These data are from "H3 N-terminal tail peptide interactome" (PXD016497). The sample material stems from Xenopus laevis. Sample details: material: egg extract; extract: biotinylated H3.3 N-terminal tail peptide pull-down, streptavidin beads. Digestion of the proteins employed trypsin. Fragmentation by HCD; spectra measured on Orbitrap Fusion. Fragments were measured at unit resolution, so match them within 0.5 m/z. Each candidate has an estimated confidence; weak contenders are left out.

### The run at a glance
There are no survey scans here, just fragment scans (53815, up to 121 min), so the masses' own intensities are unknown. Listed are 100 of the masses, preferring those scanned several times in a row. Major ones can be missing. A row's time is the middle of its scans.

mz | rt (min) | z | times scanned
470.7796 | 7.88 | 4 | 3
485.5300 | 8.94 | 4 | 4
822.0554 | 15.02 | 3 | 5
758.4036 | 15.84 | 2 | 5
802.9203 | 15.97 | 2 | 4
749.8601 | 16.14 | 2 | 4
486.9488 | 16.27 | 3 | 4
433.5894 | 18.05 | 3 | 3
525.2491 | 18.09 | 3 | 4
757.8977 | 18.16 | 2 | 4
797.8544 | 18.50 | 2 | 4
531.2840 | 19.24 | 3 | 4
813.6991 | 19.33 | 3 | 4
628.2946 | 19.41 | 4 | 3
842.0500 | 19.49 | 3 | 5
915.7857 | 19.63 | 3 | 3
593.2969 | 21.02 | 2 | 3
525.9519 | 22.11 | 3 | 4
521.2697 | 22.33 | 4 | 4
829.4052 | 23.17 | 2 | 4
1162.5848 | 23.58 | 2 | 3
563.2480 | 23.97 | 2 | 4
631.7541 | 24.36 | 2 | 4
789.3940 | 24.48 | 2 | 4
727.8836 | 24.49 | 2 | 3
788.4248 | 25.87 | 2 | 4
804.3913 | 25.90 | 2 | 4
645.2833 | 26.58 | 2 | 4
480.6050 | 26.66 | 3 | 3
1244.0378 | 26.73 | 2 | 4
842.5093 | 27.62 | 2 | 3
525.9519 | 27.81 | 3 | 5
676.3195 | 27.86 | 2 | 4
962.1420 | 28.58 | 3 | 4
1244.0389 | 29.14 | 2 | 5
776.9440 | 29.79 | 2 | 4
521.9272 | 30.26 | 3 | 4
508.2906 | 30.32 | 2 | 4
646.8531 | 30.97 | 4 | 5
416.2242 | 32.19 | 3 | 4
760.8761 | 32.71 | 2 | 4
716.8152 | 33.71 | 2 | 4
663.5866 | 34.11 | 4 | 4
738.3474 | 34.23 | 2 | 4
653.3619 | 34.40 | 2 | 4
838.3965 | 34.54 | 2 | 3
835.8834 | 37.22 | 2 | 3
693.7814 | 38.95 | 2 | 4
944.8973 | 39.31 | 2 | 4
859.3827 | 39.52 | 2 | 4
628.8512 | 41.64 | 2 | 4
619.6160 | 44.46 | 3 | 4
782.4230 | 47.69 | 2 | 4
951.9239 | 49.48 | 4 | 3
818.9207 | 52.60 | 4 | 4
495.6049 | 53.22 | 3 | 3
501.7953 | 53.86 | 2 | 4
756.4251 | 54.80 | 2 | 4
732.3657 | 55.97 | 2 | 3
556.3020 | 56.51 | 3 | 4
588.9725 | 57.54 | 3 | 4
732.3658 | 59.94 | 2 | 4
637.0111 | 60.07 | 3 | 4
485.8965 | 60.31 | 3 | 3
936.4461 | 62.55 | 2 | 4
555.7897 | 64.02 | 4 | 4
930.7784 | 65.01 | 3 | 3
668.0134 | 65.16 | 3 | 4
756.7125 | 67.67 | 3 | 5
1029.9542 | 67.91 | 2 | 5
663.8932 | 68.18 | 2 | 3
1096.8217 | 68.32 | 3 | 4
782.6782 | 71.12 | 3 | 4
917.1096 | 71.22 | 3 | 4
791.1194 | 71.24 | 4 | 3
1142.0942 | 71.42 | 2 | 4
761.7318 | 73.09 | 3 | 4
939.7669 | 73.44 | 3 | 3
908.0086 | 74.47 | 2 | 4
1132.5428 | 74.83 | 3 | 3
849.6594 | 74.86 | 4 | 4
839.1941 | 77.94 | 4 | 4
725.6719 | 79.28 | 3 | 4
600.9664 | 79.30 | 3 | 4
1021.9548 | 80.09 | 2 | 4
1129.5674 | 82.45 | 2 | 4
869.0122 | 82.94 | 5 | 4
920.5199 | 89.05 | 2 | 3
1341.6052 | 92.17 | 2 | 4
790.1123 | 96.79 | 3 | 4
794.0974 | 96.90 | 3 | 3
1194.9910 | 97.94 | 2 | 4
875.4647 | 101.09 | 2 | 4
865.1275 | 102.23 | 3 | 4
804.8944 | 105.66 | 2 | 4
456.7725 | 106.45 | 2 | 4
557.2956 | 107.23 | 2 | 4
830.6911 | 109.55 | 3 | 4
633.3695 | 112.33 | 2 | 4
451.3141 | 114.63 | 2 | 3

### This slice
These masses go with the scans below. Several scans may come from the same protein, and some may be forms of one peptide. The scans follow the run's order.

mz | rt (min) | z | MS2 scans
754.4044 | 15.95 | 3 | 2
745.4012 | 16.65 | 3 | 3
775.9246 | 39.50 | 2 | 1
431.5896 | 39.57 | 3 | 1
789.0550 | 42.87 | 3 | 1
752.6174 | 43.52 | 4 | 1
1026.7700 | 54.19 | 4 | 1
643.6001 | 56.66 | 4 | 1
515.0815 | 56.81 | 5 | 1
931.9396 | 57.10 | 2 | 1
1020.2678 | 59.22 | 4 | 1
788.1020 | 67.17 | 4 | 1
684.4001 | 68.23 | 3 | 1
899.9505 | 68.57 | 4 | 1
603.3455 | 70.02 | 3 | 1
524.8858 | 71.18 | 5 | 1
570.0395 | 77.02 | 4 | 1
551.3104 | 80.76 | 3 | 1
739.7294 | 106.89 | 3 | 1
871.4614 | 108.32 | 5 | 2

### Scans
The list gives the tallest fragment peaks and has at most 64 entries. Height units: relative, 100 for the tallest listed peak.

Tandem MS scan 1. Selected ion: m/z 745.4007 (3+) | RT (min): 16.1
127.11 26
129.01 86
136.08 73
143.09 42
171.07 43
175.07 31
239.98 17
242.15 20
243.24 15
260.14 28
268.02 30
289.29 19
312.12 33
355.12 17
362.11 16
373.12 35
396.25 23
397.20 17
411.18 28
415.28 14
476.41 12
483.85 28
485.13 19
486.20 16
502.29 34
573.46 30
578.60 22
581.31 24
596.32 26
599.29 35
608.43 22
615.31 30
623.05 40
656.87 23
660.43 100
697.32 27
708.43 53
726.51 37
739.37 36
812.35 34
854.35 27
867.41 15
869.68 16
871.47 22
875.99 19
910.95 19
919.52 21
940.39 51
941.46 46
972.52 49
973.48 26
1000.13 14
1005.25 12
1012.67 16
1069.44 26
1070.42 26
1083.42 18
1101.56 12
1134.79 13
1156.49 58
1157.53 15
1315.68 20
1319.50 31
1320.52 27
Peak identities: 260.14: y2; 502.29: y4; 615.31: y5; 871.47: y7; 972.52: y8; 1315.68: y12; 726.51: y22+++; 268.02: b3; 396.25: b4; 708.43: b8; 919.52: b11; 867.41: b19++; 129.01: y1-H2O; 242.15: y2-H2O; 910.95: y19-H2O++; 623.05: b15-H2O++; 127.11: a2; 739.37: precursor-H2O+++; 973.48: y8 isotope
Candidates:
  GPLKPSAGPGGGGTQTQQINQLK (confidence 90%)
Protein: ATP-dependent RNA helicase ddx6 (ddx6, P54824)

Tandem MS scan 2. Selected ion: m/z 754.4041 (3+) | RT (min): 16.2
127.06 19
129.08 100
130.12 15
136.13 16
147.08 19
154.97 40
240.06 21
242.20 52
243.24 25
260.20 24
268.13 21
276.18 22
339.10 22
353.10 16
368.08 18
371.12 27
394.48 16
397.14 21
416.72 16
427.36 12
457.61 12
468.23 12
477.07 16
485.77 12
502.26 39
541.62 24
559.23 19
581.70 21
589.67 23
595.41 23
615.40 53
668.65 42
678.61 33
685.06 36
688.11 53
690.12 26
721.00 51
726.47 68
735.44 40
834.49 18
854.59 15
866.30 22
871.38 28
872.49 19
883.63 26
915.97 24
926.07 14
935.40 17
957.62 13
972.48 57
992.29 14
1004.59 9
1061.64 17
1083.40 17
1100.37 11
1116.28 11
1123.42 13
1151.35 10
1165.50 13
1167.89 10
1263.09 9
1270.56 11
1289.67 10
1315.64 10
Peak identities: 147.08: y1; 260.20: y2; 502.26: y4; 615.40: y5; 972.48: y8; 1315.64: y12; 154.97: b2; 268.13: b3; 735.44: b8; 416.72: b9++; 1289.67: b15; 129.08: y1-H2O; 242.20: y2-H2O; 127.06: a2; 240.06: a3
Candidates:
  GPLKPNAGPGGGGTQTQQINQLK (confidence 99%)
Protein: a variant or close relative of ATP-dependent RNA helicase ddx6 (ddx6, P54824)

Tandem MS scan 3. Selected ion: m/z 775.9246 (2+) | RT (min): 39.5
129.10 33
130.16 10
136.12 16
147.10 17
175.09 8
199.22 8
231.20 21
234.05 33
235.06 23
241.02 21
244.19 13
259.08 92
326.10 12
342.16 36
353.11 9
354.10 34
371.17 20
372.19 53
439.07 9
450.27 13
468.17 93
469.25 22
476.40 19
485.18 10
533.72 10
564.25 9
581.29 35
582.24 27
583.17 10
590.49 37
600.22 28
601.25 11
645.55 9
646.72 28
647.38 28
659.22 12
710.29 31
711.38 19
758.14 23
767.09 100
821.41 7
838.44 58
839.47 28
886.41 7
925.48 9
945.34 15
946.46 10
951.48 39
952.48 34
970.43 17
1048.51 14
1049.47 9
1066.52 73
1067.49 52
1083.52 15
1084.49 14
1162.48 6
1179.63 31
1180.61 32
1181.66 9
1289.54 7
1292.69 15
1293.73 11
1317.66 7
Peak identities: 147.10: y1; 234.05: y2; 371.17: y3; 468.17: y4; 581.29: y5; 710.29: y6; 838.44: y7; 951.48: y8; 476.40: y8++; 1066.52: y9; 1179.63: y10; 590.49: y10++; 1292.69: y11; 647.38: y11++; 259.08: b2; 372.19: b3; 485.18: b4; 600.22: b5; 970.43: b8; 1083.52: b9; 1180.61: b10; 1317.66: b11; 129.10: y1-H2O; 353.11: y3-H2O; 450.27: y4-H2O; 564.25: y5-NH3; 821.41: y7-NH3; 1048.51: y9-H2O; 241.02: b2-H2O; 354.10: b3-H2O; 1289.54: a11; 767.09: precursor-H2O++; 469.25: y4 isotope; 601.25: b5 isotope; 839.47: y7 isotope; 1067.49: y9 isotope; 1181.66: b10 isotope; 1293.73: y11 isotope
Candidates:
  EELLDIKELPHSK (confidence 99%)
Protein: Eukaryotic translation initiation factor 4E nuclear import factor 1 S homeolog isoform X1 (eif4enif1.S, A0A8J1LRY4)

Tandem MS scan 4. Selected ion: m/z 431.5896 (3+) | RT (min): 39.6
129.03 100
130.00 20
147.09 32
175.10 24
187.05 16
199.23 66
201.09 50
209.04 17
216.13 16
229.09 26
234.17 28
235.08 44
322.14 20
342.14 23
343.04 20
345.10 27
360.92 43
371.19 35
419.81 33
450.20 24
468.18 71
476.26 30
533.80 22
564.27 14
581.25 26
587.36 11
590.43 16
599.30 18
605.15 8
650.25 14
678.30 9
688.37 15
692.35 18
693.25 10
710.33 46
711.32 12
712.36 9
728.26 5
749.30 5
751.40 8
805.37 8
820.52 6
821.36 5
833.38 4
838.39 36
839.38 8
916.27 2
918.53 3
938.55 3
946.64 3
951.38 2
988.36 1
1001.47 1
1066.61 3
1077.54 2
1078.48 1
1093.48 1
Compared with scan 3, this peptide measures about 258.09 Da lighter. Recurring here: scan 3's y4, y5, y6, y7, y8, y8++, y9 and y10++. Shifted by that mass: that scan's b5 to 342.14 (b3 here).
Peak identities: 147.09: y1; 234.17: y2; 371.19: y3; 468.18: y4; 235.08: y4++; 581.25: y5; 710.33: y6; 838.39: y7; 419.81: y7++; 951.38: y8; 476.26: y8++; 1066.61: y9; 533.80: y9++; 590.43: y10++; 342.14: b3; 129.03: y1-H2O; 216.13: y2-H2O; 450.20: y4-H2O; 564.27: y5-NH3; 692.35: y6-H2O; 820.52: y7-H2O; 209.04: b2-H2O; 199.23: a2; 693.25: y6-H2O isotope; 711.32: y6 isotope; 839.38: y7 isotope
Candidates:
  LLDIKELPHSK (confidence 99%)
Protein: Eukaryotic translation initiation factor 4E nuclear import factor 1 S homeolog isoform X1 (eif4enif1.S, A0A8J1LRY4)

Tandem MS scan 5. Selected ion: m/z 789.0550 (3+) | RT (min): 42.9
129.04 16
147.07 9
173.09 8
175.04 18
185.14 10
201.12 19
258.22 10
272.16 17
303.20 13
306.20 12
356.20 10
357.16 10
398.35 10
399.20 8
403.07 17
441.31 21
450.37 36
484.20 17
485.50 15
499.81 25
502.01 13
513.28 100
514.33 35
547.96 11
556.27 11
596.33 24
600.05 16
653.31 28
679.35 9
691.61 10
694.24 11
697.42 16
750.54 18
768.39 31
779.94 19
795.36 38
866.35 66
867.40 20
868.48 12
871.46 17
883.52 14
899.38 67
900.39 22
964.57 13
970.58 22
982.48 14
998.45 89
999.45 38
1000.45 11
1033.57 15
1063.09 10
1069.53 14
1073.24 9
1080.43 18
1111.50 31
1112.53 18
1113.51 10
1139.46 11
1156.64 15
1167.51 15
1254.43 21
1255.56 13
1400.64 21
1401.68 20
Peak identities: 175.04: y1; 303.20: y2; 513.28: y4; 694.24: y5; 795.36: y6; 866.35: y7; 1080.43: y9; 1167.51: y10; 1254.43: y11; 484.20: b4; 899.38: b8; 450.37: b8++; 499.81: b9++; 1111.50: b10; 556.27: b10++; 600.05: b11++; 1400.64: b13; 750.54: b14++; 596.33: y5-H3PO4; 697.42: y6-H3PO4; 768.39: y7-H3PO4; 982.48: y9-H3PO4; 1069.53: y10-H3PO4; 998.45: b9 or y18++; 514.33: y4 isotope; 867.40: y7 isotope; 900.39: b8 isotope; 1112.53: b10 isotope; 1255.56: y11 isotope; 1401.68: b13 isotope
Candidates:
  VNRNQESAVLSSDVATT(ph)PLQR (confidence 98%)
Protein: Eukaryotic translation initiation factor 4E nuclear import factor 1 S homeolog isoform X1 (eif4enif1.S, A0A8J1LRY4)

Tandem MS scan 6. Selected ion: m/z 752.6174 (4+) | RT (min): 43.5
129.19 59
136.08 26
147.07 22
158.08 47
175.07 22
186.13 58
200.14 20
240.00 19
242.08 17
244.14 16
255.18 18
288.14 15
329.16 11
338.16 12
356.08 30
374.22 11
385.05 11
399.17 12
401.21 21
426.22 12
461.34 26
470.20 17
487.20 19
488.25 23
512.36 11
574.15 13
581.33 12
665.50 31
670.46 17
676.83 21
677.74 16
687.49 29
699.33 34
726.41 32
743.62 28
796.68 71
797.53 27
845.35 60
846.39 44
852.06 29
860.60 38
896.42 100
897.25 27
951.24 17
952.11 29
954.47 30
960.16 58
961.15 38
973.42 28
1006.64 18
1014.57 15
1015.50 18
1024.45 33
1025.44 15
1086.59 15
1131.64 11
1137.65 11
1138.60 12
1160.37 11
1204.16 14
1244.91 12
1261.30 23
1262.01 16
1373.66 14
Peak identities: 147.07: y1; 461.34: y3; 845.35: y7; 973.42: y8; 1086.59: y9; 1373.66: y12; 687.49: y12++; 796.68: y14++; 896.42: y16++; 1024.45: y18++; 726.41: y19+++; 1160.37: y21++; 1204.16: y22++; 1261.30: y23++; 186.13: b2; 374.22: b4; 487.20: b5; 129.19: y1-H2O; 356.08: b4-H2O; 470.20: b5-NH3; 158.08: a2; 960.16: b10 or y17++
Candidates:
  NASTINSGSQQQAQ(deam)SMSSIIKPGDDWKK (confidence 30%)
  NASTINSGSQ(deam)QQAQSMSSIIKPGDDWKK (confidence 25%)
  NASTINSGSQQ(deam)QAQSMSSIIKPGDDWKK (confidence 15%)
  NASTINSGSQQQ(deam)AQSMSSIIKPGDDWKK (confidence 10%)
  none of these (confidence 20%)
Same sequence; the site is what is uncertain.
Protein: ATP-dependent RNA helicase ddx6 (ddx6, P54824), if the peptide is right

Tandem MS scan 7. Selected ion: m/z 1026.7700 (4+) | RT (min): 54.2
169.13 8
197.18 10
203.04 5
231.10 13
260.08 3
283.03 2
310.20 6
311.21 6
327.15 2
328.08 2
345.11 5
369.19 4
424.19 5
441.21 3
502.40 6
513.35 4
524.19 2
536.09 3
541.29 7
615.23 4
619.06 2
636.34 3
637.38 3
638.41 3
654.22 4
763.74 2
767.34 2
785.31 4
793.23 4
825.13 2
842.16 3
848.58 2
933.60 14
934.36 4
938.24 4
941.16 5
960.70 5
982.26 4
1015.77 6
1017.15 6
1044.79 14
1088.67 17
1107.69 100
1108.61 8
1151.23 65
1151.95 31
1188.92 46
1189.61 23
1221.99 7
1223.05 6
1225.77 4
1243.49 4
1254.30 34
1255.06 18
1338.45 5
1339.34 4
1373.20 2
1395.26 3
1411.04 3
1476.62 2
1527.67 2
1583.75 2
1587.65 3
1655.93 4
Relative to scan 2, this peptide measures about 1842.86 Da heavier. The peaks in common include scan 2's y2, y4 and y5. Shifted by that mass, divided by the ion's charge: scan 2's b9++ to 1338.45 (b26++ here).
Peak identities: 260.08: y2; 502.40: y4; 615.23: y5; 1583.75: y16; 933.60: y19++; 1044.79: y31+++; 1088.67: y32+++; 1107.69: y33+++; 1151.23: y34+++; 1188.92: y35+++; 1254.30: y37+++; 231.10: b2; 345.11: b3; 541.29: b5; 654.22: b6; 785.31: b7; 1225.77: b23++; 1338.45: b26++; 1395.26: b28++; 327.15: b3-H2O; 424.19: b4-H2O; 524.19: b5-NH3; 636.34: b6-H2O; 637.38: b6-NH3; 767.34: b7-H2O; 203.04: a2
Candidates:
  TENPVLMGMSSQNGQLRGPLKPNAGPGGGGTQTQQINQLK (confidence 90%)
Protein: a variant or close relative of ATP-dependent RNA helicase ddx6 (ddx6, P54824)

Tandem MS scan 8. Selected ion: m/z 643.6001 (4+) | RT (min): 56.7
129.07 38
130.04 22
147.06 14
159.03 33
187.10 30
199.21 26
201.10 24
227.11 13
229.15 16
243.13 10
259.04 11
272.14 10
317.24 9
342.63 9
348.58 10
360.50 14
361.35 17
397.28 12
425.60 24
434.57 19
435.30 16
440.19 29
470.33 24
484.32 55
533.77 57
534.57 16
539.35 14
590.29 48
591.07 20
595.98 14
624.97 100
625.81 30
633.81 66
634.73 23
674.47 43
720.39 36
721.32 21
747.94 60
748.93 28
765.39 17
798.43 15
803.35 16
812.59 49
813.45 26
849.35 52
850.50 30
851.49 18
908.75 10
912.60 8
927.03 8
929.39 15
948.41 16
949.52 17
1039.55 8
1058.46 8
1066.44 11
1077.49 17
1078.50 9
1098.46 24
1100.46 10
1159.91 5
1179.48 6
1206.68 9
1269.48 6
Peak identities: 147.06: y1; 317.24: y3; 159.03: y3++; 720.39: y7; 849.35: y8; 948.41: y9; 1077.49: y10; 539.35: y10++; 1206.68: y11; 484.32: b9++; 1066.44: b10; 533.77: b10++; 1179.48: b11; 590.29: b11++; 633.81: b12++; 747.94: b14++; 812.59: b15++; 129.07: y1-H2O; 243.13: y2-NH3; 949.52: b9-H2O; 624.97: b12-H2O++; 674.47: b13-H2O++; 721.32: y7 isotope; 850.50: y8 isotope; 1078.50: y10 isotope
Candidates:
  LRESTHSGVVLSVEEVEAGFKGLK (confidence 99%)
Protein: Eukaryotic translation initiation factor 4E nuclear import factor 1 S homeolog isoform X1 (eif4enif1.S, A0A8J1LRY4)

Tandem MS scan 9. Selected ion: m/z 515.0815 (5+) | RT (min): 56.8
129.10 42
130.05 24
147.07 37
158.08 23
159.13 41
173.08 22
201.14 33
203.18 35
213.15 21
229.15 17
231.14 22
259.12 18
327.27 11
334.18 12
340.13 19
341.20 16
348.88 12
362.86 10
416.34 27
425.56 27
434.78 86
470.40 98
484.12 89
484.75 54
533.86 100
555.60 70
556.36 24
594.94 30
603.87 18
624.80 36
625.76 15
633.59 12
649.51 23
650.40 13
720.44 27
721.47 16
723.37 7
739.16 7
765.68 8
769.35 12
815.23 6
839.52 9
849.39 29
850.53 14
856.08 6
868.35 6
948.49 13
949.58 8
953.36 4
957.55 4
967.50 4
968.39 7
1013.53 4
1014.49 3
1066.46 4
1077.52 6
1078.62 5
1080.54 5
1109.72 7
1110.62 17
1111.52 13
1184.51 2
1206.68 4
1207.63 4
The same neutral mass as scan 8, in a different charge state and at about the same time. Shared peaks include scan 8's b10++, y1, y3++, y7, y8, y9, y10 and y11.
Peak identities: 147.07: y1; 159.13: y3++; 649.51: y6; 720.44: y7; 849.39: y8; 948.49: y9; 1077.52: y10; 1206.68: y11; 603.87: y11++; 362.86: b6++; 868.35: b8; 434.78: b8++; 967.50: b9; 484.12: b9++; 1066.46: b10; 533.86: b10++; 129.10: y1-H2O; 624.80: b12-H2O++; 650.40: y6 isotope; 721.47: y7 isotope; 850.53: y8 isotope; 949.58: y9 isotope; 1078.62: y10 isotope; 1207.63: y11 isotope
Candidates:
  LRESTHSGVVLSVEEVEAGFKGLK (confidence 99%)
Protein: Eukaryotic translation initiation factor 4E nuclear import factor 1 S homeolog isoform X1 (eif4enif1.S, A0A8J1LRY4)

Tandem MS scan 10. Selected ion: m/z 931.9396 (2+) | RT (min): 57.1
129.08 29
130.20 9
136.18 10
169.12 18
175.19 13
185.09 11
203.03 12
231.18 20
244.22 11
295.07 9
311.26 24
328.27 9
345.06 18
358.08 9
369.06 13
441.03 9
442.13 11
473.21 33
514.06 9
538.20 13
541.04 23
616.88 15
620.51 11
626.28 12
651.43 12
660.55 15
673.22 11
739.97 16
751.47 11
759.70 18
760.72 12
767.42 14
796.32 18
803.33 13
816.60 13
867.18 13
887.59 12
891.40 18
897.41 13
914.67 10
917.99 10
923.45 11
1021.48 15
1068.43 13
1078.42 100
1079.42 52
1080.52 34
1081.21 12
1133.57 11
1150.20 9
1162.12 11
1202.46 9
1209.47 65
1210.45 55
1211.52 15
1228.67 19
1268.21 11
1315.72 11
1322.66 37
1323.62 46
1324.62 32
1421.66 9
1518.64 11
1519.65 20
Peak identities: 175.19: y1; 473.21: y4; 803.33: y7; 1021.48: y9; 1078.42: y10; 1209.47: y11; 1322.66: y12; 1421.66: y13; 1518.64: y14; 231.18: b2; 345.06: b3; 442.13: b4; 203.03: a2; 626.28: a6; 1079.42: y10 isotope; 1210.45: y11 isotope
Candidates:
  TENPVLMGMSSQN(deam)GQLR (confidence 90%)
  TENPVLMGMSSQ(deam)NGQLR (confidence 5%)
Same sequence; the site is what is uncertain.
Protein: ATP-dependent RNA helicase ddx6 (ddx6, P54824)

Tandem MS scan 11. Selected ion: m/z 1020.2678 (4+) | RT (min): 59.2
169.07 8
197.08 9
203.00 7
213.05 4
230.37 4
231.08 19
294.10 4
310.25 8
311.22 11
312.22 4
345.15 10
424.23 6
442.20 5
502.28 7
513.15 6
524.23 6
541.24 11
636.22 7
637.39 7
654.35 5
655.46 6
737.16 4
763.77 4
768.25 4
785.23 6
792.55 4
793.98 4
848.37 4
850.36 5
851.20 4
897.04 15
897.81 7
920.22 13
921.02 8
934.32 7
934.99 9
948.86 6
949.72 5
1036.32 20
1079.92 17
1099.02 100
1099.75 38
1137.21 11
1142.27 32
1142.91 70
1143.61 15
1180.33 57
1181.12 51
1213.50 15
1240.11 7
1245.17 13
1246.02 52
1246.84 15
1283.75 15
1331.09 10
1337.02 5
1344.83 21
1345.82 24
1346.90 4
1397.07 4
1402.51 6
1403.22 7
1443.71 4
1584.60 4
Against scan 10, the neutral mass is about 2215.18 Da heavier. Recurring here: scan 10's b2, b3 and b4.
Peak identities: 502.28: y4; 792.55: y16++; 920.22: y19++; 1099.02: y33+++; 1142.27: y34+++; 1180.33: y35+++; 1283.75: y38+++; 231.08: b2; 345.15: b3; 442.20: b4; 541.24: b5; 654.35: b6; 785.23: b7; 213.05: b2-H2O; 424.23: b4-H2O; 524.23: b5-NH3; 636.22: b6-H2O; 768.25: b7-NH3; 203.00: a2; 897.04: y27+++ or b27-H2O+++; 1036.32: b32+++ or y31+++; 1079.92: y32+++ or y22-H2O++; 1344.83: y27++ or b27-H2O++
Candidates:
  TENPVLMGMSSQN(deam)GQLRGPLKPSAGPGGGGTQTQQINQLK (confidence 70%)
  none of these (confidence 30%)
Protein: ATP-dependent RNA helicase ddx6 (ddx6, P54824), if the peptide is right

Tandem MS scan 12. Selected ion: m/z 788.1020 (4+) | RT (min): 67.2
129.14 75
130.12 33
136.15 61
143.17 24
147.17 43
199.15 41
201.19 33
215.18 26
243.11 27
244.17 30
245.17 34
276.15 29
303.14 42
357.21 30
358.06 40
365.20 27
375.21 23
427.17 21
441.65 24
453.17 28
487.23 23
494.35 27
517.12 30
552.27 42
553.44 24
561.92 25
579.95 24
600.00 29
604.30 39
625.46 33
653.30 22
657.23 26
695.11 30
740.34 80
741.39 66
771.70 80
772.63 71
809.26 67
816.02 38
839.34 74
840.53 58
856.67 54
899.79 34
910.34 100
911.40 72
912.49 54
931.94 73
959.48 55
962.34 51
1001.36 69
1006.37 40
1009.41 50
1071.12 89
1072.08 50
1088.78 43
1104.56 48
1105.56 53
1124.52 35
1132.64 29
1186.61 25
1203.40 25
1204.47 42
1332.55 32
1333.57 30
Peak identities: 147.17: y1; 365.20: y3; 494.35: y4; 625.46: y5; 740.34: y6; 839.34: y7; 910.34: y8; 1009.41: y9; 856.67: y15++; 899.79: y24+++; 453.17: b4; 552.27: b5; 653.30: b6; 1104.56: b10; 1203.40: b11; 1006.37: b18++; 1071.12: b19++; 129.14: y1-H2O; 1186.61: b11-NH3; 911.40: y8 isotope
Candidates:
  HSVEVTNCFSVPHNESEDEVAVDMEFAK (confidence 99%)
Protein: Eukaryotic translation initiation factor 3 subunit F (EIF3F, A0A248RGK4)

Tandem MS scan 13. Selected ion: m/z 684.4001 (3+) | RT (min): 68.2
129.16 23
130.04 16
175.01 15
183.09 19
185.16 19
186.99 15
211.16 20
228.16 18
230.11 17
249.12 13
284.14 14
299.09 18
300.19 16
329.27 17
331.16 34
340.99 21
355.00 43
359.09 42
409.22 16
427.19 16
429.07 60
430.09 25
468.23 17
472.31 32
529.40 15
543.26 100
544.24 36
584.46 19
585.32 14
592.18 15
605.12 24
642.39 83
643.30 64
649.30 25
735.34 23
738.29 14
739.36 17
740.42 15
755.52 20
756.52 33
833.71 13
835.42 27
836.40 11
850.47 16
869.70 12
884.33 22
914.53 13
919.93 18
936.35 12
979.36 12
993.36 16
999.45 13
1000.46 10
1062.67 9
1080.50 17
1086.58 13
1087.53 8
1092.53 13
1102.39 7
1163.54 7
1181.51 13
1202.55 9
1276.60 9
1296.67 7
Peak identities: 175.01: y1; 359.09: y3; 472.31: y4; 543.26: y5; 642.39: y6; 755.52: y7; 884.33: y8; 999.45: y9; 1086.58: y10; 869.70: y16++; 427.19: b4; 850.47: b8; 584.46: b11++; 1296.67: b12; 228.16: y2-H2O; 409.22: b4-H2O; 649.30: b12++ or y12-H2O++; 544.24: y5 isotope; 1000.46: y9 isotope; 1087.53: y10 isotope
Candidates:
  KGKLPIVNDSDELVAIIAR (confidence 99%)
Protein: Inosine-5'-monophosphate dehydrogenase (impdh1.L, A0A8J1MIL3)

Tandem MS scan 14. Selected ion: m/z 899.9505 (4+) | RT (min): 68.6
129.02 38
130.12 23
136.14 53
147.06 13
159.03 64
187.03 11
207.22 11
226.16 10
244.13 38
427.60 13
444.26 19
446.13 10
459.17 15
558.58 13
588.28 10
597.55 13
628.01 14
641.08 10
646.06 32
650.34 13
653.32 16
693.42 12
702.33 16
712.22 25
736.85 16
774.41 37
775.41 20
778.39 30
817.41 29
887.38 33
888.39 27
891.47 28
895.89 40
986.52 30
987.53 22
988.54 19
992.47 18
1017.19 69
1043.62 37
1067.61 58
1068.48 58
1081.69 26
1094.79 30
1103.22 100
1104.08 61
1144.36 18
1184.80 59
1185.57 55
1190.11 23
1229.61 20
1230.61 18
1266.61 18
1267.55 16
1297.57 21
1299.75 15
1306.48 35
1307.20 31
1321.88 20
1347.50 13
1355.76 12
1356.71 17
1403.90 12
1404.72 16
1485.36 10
Peak identities: 588.28: y4; 427.60: y6++; 1266.61: y10; 702.33: y11++; 817.41: y13++; 1017.19: y17++; 1067.61: y18++; 712.22: y18+++; 1103.22: y19++; 1184.80: y20++; 1306.48: y22++; 1355.76: y23++; 774.41: b7; 887.38: b8; 444.26: b8++; 986.52: b9; 1043.62: b10; 1229.61: b11; 136.14: imm(Y); 159.03: imm(W); 775.41: b7 isotope; 987.53: b9 isotope; 1230.61: b11 isotope; 1267.55: y10 isotope
Candidates:
  KVTSTEQIVGWYATGNDITEHSVLIHEYYSR (confidence 99%)
Protein: Eukaryotic translation initiation factor 3 subunit F (EIF3F, A0A248RGK4)

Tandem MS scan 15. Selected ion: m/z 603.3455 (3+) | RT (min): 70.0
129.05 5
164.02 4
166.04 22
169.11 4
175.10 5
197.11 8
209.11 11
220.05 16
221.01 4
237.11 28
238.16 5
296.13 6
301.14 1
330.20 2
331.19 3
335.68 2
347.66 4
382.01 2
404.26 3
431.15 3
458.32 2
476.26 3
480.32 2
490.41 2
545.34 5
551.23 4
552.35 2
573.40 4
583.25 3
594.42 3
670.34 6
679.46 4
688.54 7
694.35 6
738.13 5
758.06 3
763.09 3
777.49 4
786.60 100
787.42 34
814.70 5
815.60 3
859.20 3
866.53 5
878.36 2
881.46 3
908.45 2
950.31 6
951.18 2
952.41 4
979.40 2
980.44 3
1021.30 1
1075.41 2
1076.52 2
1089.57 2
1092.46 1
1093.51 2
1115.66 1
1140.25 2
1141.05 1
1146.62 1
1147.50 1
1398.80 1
Peak identities: 175.10: y1; 331.19: y2; 166.04: y2++; 694.35: y5; 347.66: y5++; 908.45: y7; 738.13: y13++; 786.60: y14++; 237.11: b2; 220.05: b2-NH3; 209.11: a2
Candidates:
  VHPVVLAAIVDSFERR (confidence 99%)
Protein: Eukaryotic translation initiation factor 3 subunit F (EIF3F, A0A248RGK4)

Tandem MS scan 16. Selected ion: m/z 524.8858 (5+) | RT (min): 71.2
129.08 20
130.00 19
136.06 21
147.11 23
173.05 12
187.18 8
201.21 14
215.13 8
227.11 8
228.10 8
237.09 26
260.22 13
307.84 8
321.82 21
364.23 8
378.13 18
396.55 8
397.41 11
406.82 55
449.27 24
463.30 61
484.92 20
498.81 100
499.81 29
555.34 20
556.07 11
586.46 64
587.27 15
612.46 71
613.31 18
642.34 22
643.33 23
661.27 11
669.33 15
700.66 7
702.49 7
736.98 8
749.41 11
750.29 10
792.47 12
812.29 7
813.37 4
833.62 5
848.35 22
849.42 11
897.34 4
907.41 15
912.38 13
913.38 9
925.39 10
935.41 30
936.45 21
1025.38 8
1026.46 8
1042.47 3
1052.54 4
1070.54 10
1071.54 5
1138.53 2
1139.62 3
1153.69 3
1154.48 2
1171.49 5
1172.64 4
Peak identities: 147.11: y1; 260.22: y2; 792.47: y6; 907.41: y7; 1070.54: y8; 1171.49: y9; 586.46: y9++; 642.34: b6; 321.82: b6++; 378.13: b7++; 812.29: b8; 406.82: b8++; 925.39: b9; 463.30: b9++; 498.81: b10++; 555.34: b11++; 612.46: b12++; 669.33: b13++; 129.08: y1-H2O; 1052.54: y8-H2O; 1153.69: y9-H2O; 848.35: y14++ or b16-H2O++; 136.06: imm(Y); 813.37: b8 isotope; 1071.54: y8 isotope; 1172.64: y9 isotope
Candidates:
  SGRFGHLGLAINLITYDDRFNLK (confidence 99%)
Protein: ATP-dependent RNA helicase ddx6 (ddx6, P54824)

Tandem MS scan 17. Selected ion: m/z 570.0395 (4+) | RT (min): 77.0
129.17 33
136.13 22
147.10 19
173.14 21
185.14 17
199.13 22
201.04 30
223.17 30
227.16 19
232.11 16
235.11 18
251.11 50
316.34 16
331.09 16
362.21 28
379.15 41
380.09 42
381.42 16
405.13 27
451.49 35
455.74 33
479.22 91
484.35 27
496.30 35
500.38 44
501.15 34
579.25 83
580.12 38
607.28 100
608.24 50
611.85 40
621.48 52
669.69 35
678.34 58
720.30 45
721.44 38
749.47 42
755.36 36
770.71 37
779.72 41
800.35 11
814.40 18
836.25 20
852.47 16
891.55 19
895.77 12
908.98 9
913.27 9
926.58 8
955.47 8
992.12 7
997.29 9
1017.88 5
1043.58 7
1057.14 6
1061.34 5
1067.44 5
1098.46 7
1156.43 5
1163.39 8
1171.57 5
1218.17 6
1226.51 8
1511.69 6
Peak identities: none made
Candidates: unknown

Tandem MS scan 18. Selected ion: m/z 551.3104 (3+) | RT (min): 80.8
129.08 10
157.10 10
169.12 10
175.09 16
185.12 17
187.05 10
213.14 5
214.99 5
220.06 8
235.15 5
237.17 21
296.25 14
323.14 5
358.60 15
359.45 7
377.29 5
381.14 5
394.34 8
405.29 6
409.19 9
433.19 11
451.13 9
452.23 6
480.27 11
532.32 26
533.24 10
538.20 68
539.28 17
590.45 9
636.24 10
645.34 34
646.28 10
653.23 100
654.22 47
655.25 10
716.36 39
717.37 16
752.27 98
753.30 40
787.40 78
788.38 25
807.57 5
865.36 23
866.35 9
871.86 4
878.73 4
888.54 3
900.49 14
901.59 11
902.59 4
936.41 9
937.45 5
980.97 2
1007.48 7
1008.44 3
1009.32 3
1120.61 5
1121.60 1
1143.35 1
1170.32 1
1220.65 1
Compared with scan 15, the neutral mass is about 156.11 Da lighter. The peaks in common include that scan's b2 and y1. Shifted by that mass: scan 15's y5 to 538.20 (y4 here), y7 to 752.27 (y6 here).
Peak identities: 175.09: y1; 451.13: y3; 538.20: y4; 653.23: y5; 752.27: y6; 865.36: y7; 936.41: y8; 1007.48: y9; 1120.61: y10; 237.17: b2; 532.32: b5; 645.34: b6; 323.14: b6++; 716.36: b7; 358.60: b7++; 787.40: b8; 394.34: b8++; 900.49: b9; 157.10: y1-H2O; 636.24: y5-NH3; 220.06: b2-NH3; 405.29: a4; 433.19: b4 or y7++; 533.24: b5 isotope; 539.28: y4 isotope; 646.28: b6 isotope; 654.22: y5 isotope; 717.37: b7 isotope; 753.30: y6 isotope; 788.38: b8 isotope; 866.35: y7 isotope; 937.45: y8 isotope; 1008.44: y9 isotope; 1121.60: y10 isotope
Candidates:
  VHPVVLAAIVDSFER (confidence 99%)
Protein: Eukaryotic translation initiation factor 3 subunit F (EIF3F, A0A248RGK4)

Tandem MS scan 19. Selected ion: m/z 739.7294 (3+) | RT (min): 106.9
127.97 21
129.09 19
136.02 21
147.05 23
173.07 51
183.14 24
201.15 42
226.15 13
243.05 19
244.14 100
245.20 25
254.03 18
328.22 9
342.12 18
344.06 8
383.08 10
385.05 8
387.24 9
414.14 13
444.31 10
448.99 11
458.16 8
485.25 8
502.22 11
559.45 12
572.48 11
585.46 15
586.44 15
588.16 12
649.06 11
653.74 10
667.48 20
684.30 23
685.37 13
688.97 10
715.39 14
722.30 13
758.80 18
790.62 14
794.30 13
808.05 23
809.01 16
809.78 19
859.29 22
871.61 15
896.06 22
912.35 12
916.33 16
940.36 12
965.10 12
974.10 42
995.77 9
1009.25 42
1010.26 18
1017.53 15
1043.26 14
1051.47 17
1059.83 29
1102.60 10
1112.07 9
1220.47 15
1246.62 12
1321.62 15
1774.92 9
Peak identities: 147.05: y1; 244.14: y2; 585.46: y5; 912.35: y8; 859.29: y15++; 916.33: y16++; 1009.25: y18++; 1059.83: y19++; 201.15: b2; 387.24: b4; 588.16: b11++; 653.74: b12++; 226.15: y2-H2O; 183.14: b2-H2O; 808.05: b15-H2O++; 173.07: a2; 684.30: y6 or b7-NH3
Candidates:
  VTADNTVGRFLMDLVNQVPK (confidence 99%)
Protein: Eukaryotic translation initiation factor 3 subunit F (EIF3F, A0A248RGK4)

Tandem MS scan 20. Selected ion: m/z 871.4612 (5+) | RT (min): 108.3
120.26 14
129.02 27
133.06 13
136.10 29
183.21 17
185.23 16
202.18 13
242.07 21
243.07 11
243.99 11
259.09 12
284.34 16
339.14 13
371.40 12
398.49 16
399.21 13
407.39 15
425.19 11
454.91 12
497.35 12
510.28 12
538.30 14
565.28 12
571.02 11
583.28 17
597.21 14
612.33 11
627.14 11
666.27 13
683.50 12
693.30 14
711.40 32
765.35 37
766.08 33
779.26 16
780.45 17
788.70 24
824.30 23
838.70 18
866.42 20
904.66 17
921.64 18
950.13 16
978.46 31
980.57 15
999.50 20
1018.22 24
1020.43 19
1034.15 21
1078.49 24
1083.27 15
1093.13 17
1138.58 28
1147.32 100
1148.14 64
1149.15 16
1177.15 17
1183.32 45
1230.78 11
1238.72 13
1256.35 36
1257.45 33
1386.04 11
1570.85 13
Peak identities: 284.34: y2; 510.28: y4; 980.57: y8; 1147.32: y19++; 765.35: y19+++; 1183.32: y20++; 1256.35: y21++; 1078.49: y28+++; 185.23: b2; 242.07: b3; 612.33: b6; 711.40: b7; 824.30: b8; 129.02: y1-H2O; 693.30: b7-H2O; 921.64: b9 or b18++; 978.46: y25+++ or y16++; 120.26: imm(F); 136.10: imm(Y)
Candidates:
  LAGLEQVIPSLGQNSGNYFAPIQ(deam)FEERADKVDILEILHK (confidence 30%)
  LAGLEQVIPSLGQN(deam)SGNYFAPIQFEERADKVDILEILHK (confidence 15%)
  LAGLEQVIPSLGQNSGN(deam)YFAPIQFEERADKVDILEILHK (confidence 10%)
  LAGLEQVIPSLGQ(deam)NSGNYFAPIQFEERADKVDILEILHK (confidence 10%)
  none of these (confidence 35%)
Same sequence; the site is what is uncertain.
Protein: Eukaryotic translation initiation factor 4E nuclear import factor 1 S homeolog isoform X1 (eif4enif1.S, A0A8J1LRY4), if the peptide is right

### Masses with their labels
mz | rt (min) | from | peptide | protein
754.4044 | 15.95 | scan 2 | GPLKPNAGPGGGGTQTQQINQLK | a variant or close relative of ddx6
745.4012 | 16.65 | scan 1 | GPLKPSAGPGGGGTQTQQINQLK | ddx6
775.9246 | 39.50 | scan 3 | EELLDIKELPHSK | eif4enif1.S
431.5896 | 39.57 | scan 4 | LLDIKELPHSK | eif4enif1.S
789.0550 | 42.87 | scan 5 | VNRNQESAVLSSDVATT(ph)PLQR | eif4enif1.S
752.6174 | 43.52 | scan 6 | NASTINSGSQQQAQ(deam)SMSSIIKPGDDWKK (only a guess) | ddx6, if the peptide is right
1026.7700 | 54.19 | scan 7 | TENPVLMGMSSQNGQLRGPLKPNAGPGGGGTQTQQINQLK | a variant or close relative of ddx6
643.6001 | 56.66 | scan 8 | LRESTHSGVVLSVEEVEAGFKGLK | eif4enif1.S
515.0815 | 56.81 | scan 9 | LRESTHSGVVLSVEEVEAGFKGLK | eif4enif1.S
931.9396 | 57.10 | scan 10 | TENPVLMGMSSQN(deam)GQLR (site uncertain) | ddx6
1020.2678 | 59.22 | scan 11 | TENPVLMGMSSQN(deam)GQLRGPLKPSAGPGGGGTQTQQINQLK (uncertain) | ddx6, if the peptide is right
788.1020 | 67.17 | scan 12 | HSVEVTNCFSVPHNESEDEVAVDMEFAK | EIF3F
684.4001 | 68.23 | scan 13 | KGKLPIVNDSDELVAIIAR | impdh1.L
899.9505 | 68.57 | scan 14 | KVTSTEQIVGWYATGNDITEHSVLIHEYYSR | EIF3F
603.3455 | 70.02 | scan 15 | VHPVVLAAIVDSFERR | EIF3F
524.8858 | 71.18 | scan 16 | SGRFGHLGLAINLITYDDRFNLK | ddx6
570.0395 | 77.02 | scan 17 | unknown | -
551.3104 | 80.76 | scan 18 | VHPVVLAAIVDSFER | EIF3F
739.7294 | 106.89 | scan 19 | VTADNTVGRFLMDLVNQVPK | EIF3F
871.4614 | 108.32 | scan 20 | LAGLEQVIPSLGQNSGNYFAPIQ(deam)FEERADKVDILEILHK (only a guess) | eif4enif1.S, if the peptide is right

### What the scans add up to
- Scans 1, 2, 7, 10 and 16: 5 peptides of ATP-dependent RNA helicase ddx6 (ddx6, P54824) or of its close relatives. Scans 6 and 11 may belong here too.
- Scans 3, 4, 5, 8 and 9: 4 peptides of Eukaryotic translation initiation factor 4E nuclear import factor 1 S homeolog isoform X1 (eif4enif1.S, A0A8J1LRY4). These scans cover residues 61-73, 447-470 and 527-547 of its 983 residues. Scan 20 may belong here too.
- Scans 12, 14, 15, 18 and 19: 5 peptides of Eukaryotic translation initiation factor 3 subunit F (EIF3F, A0A248RGK4). These scans cover residues 22-37, 55-82, 90-120 and 226-245 of its 308 residues.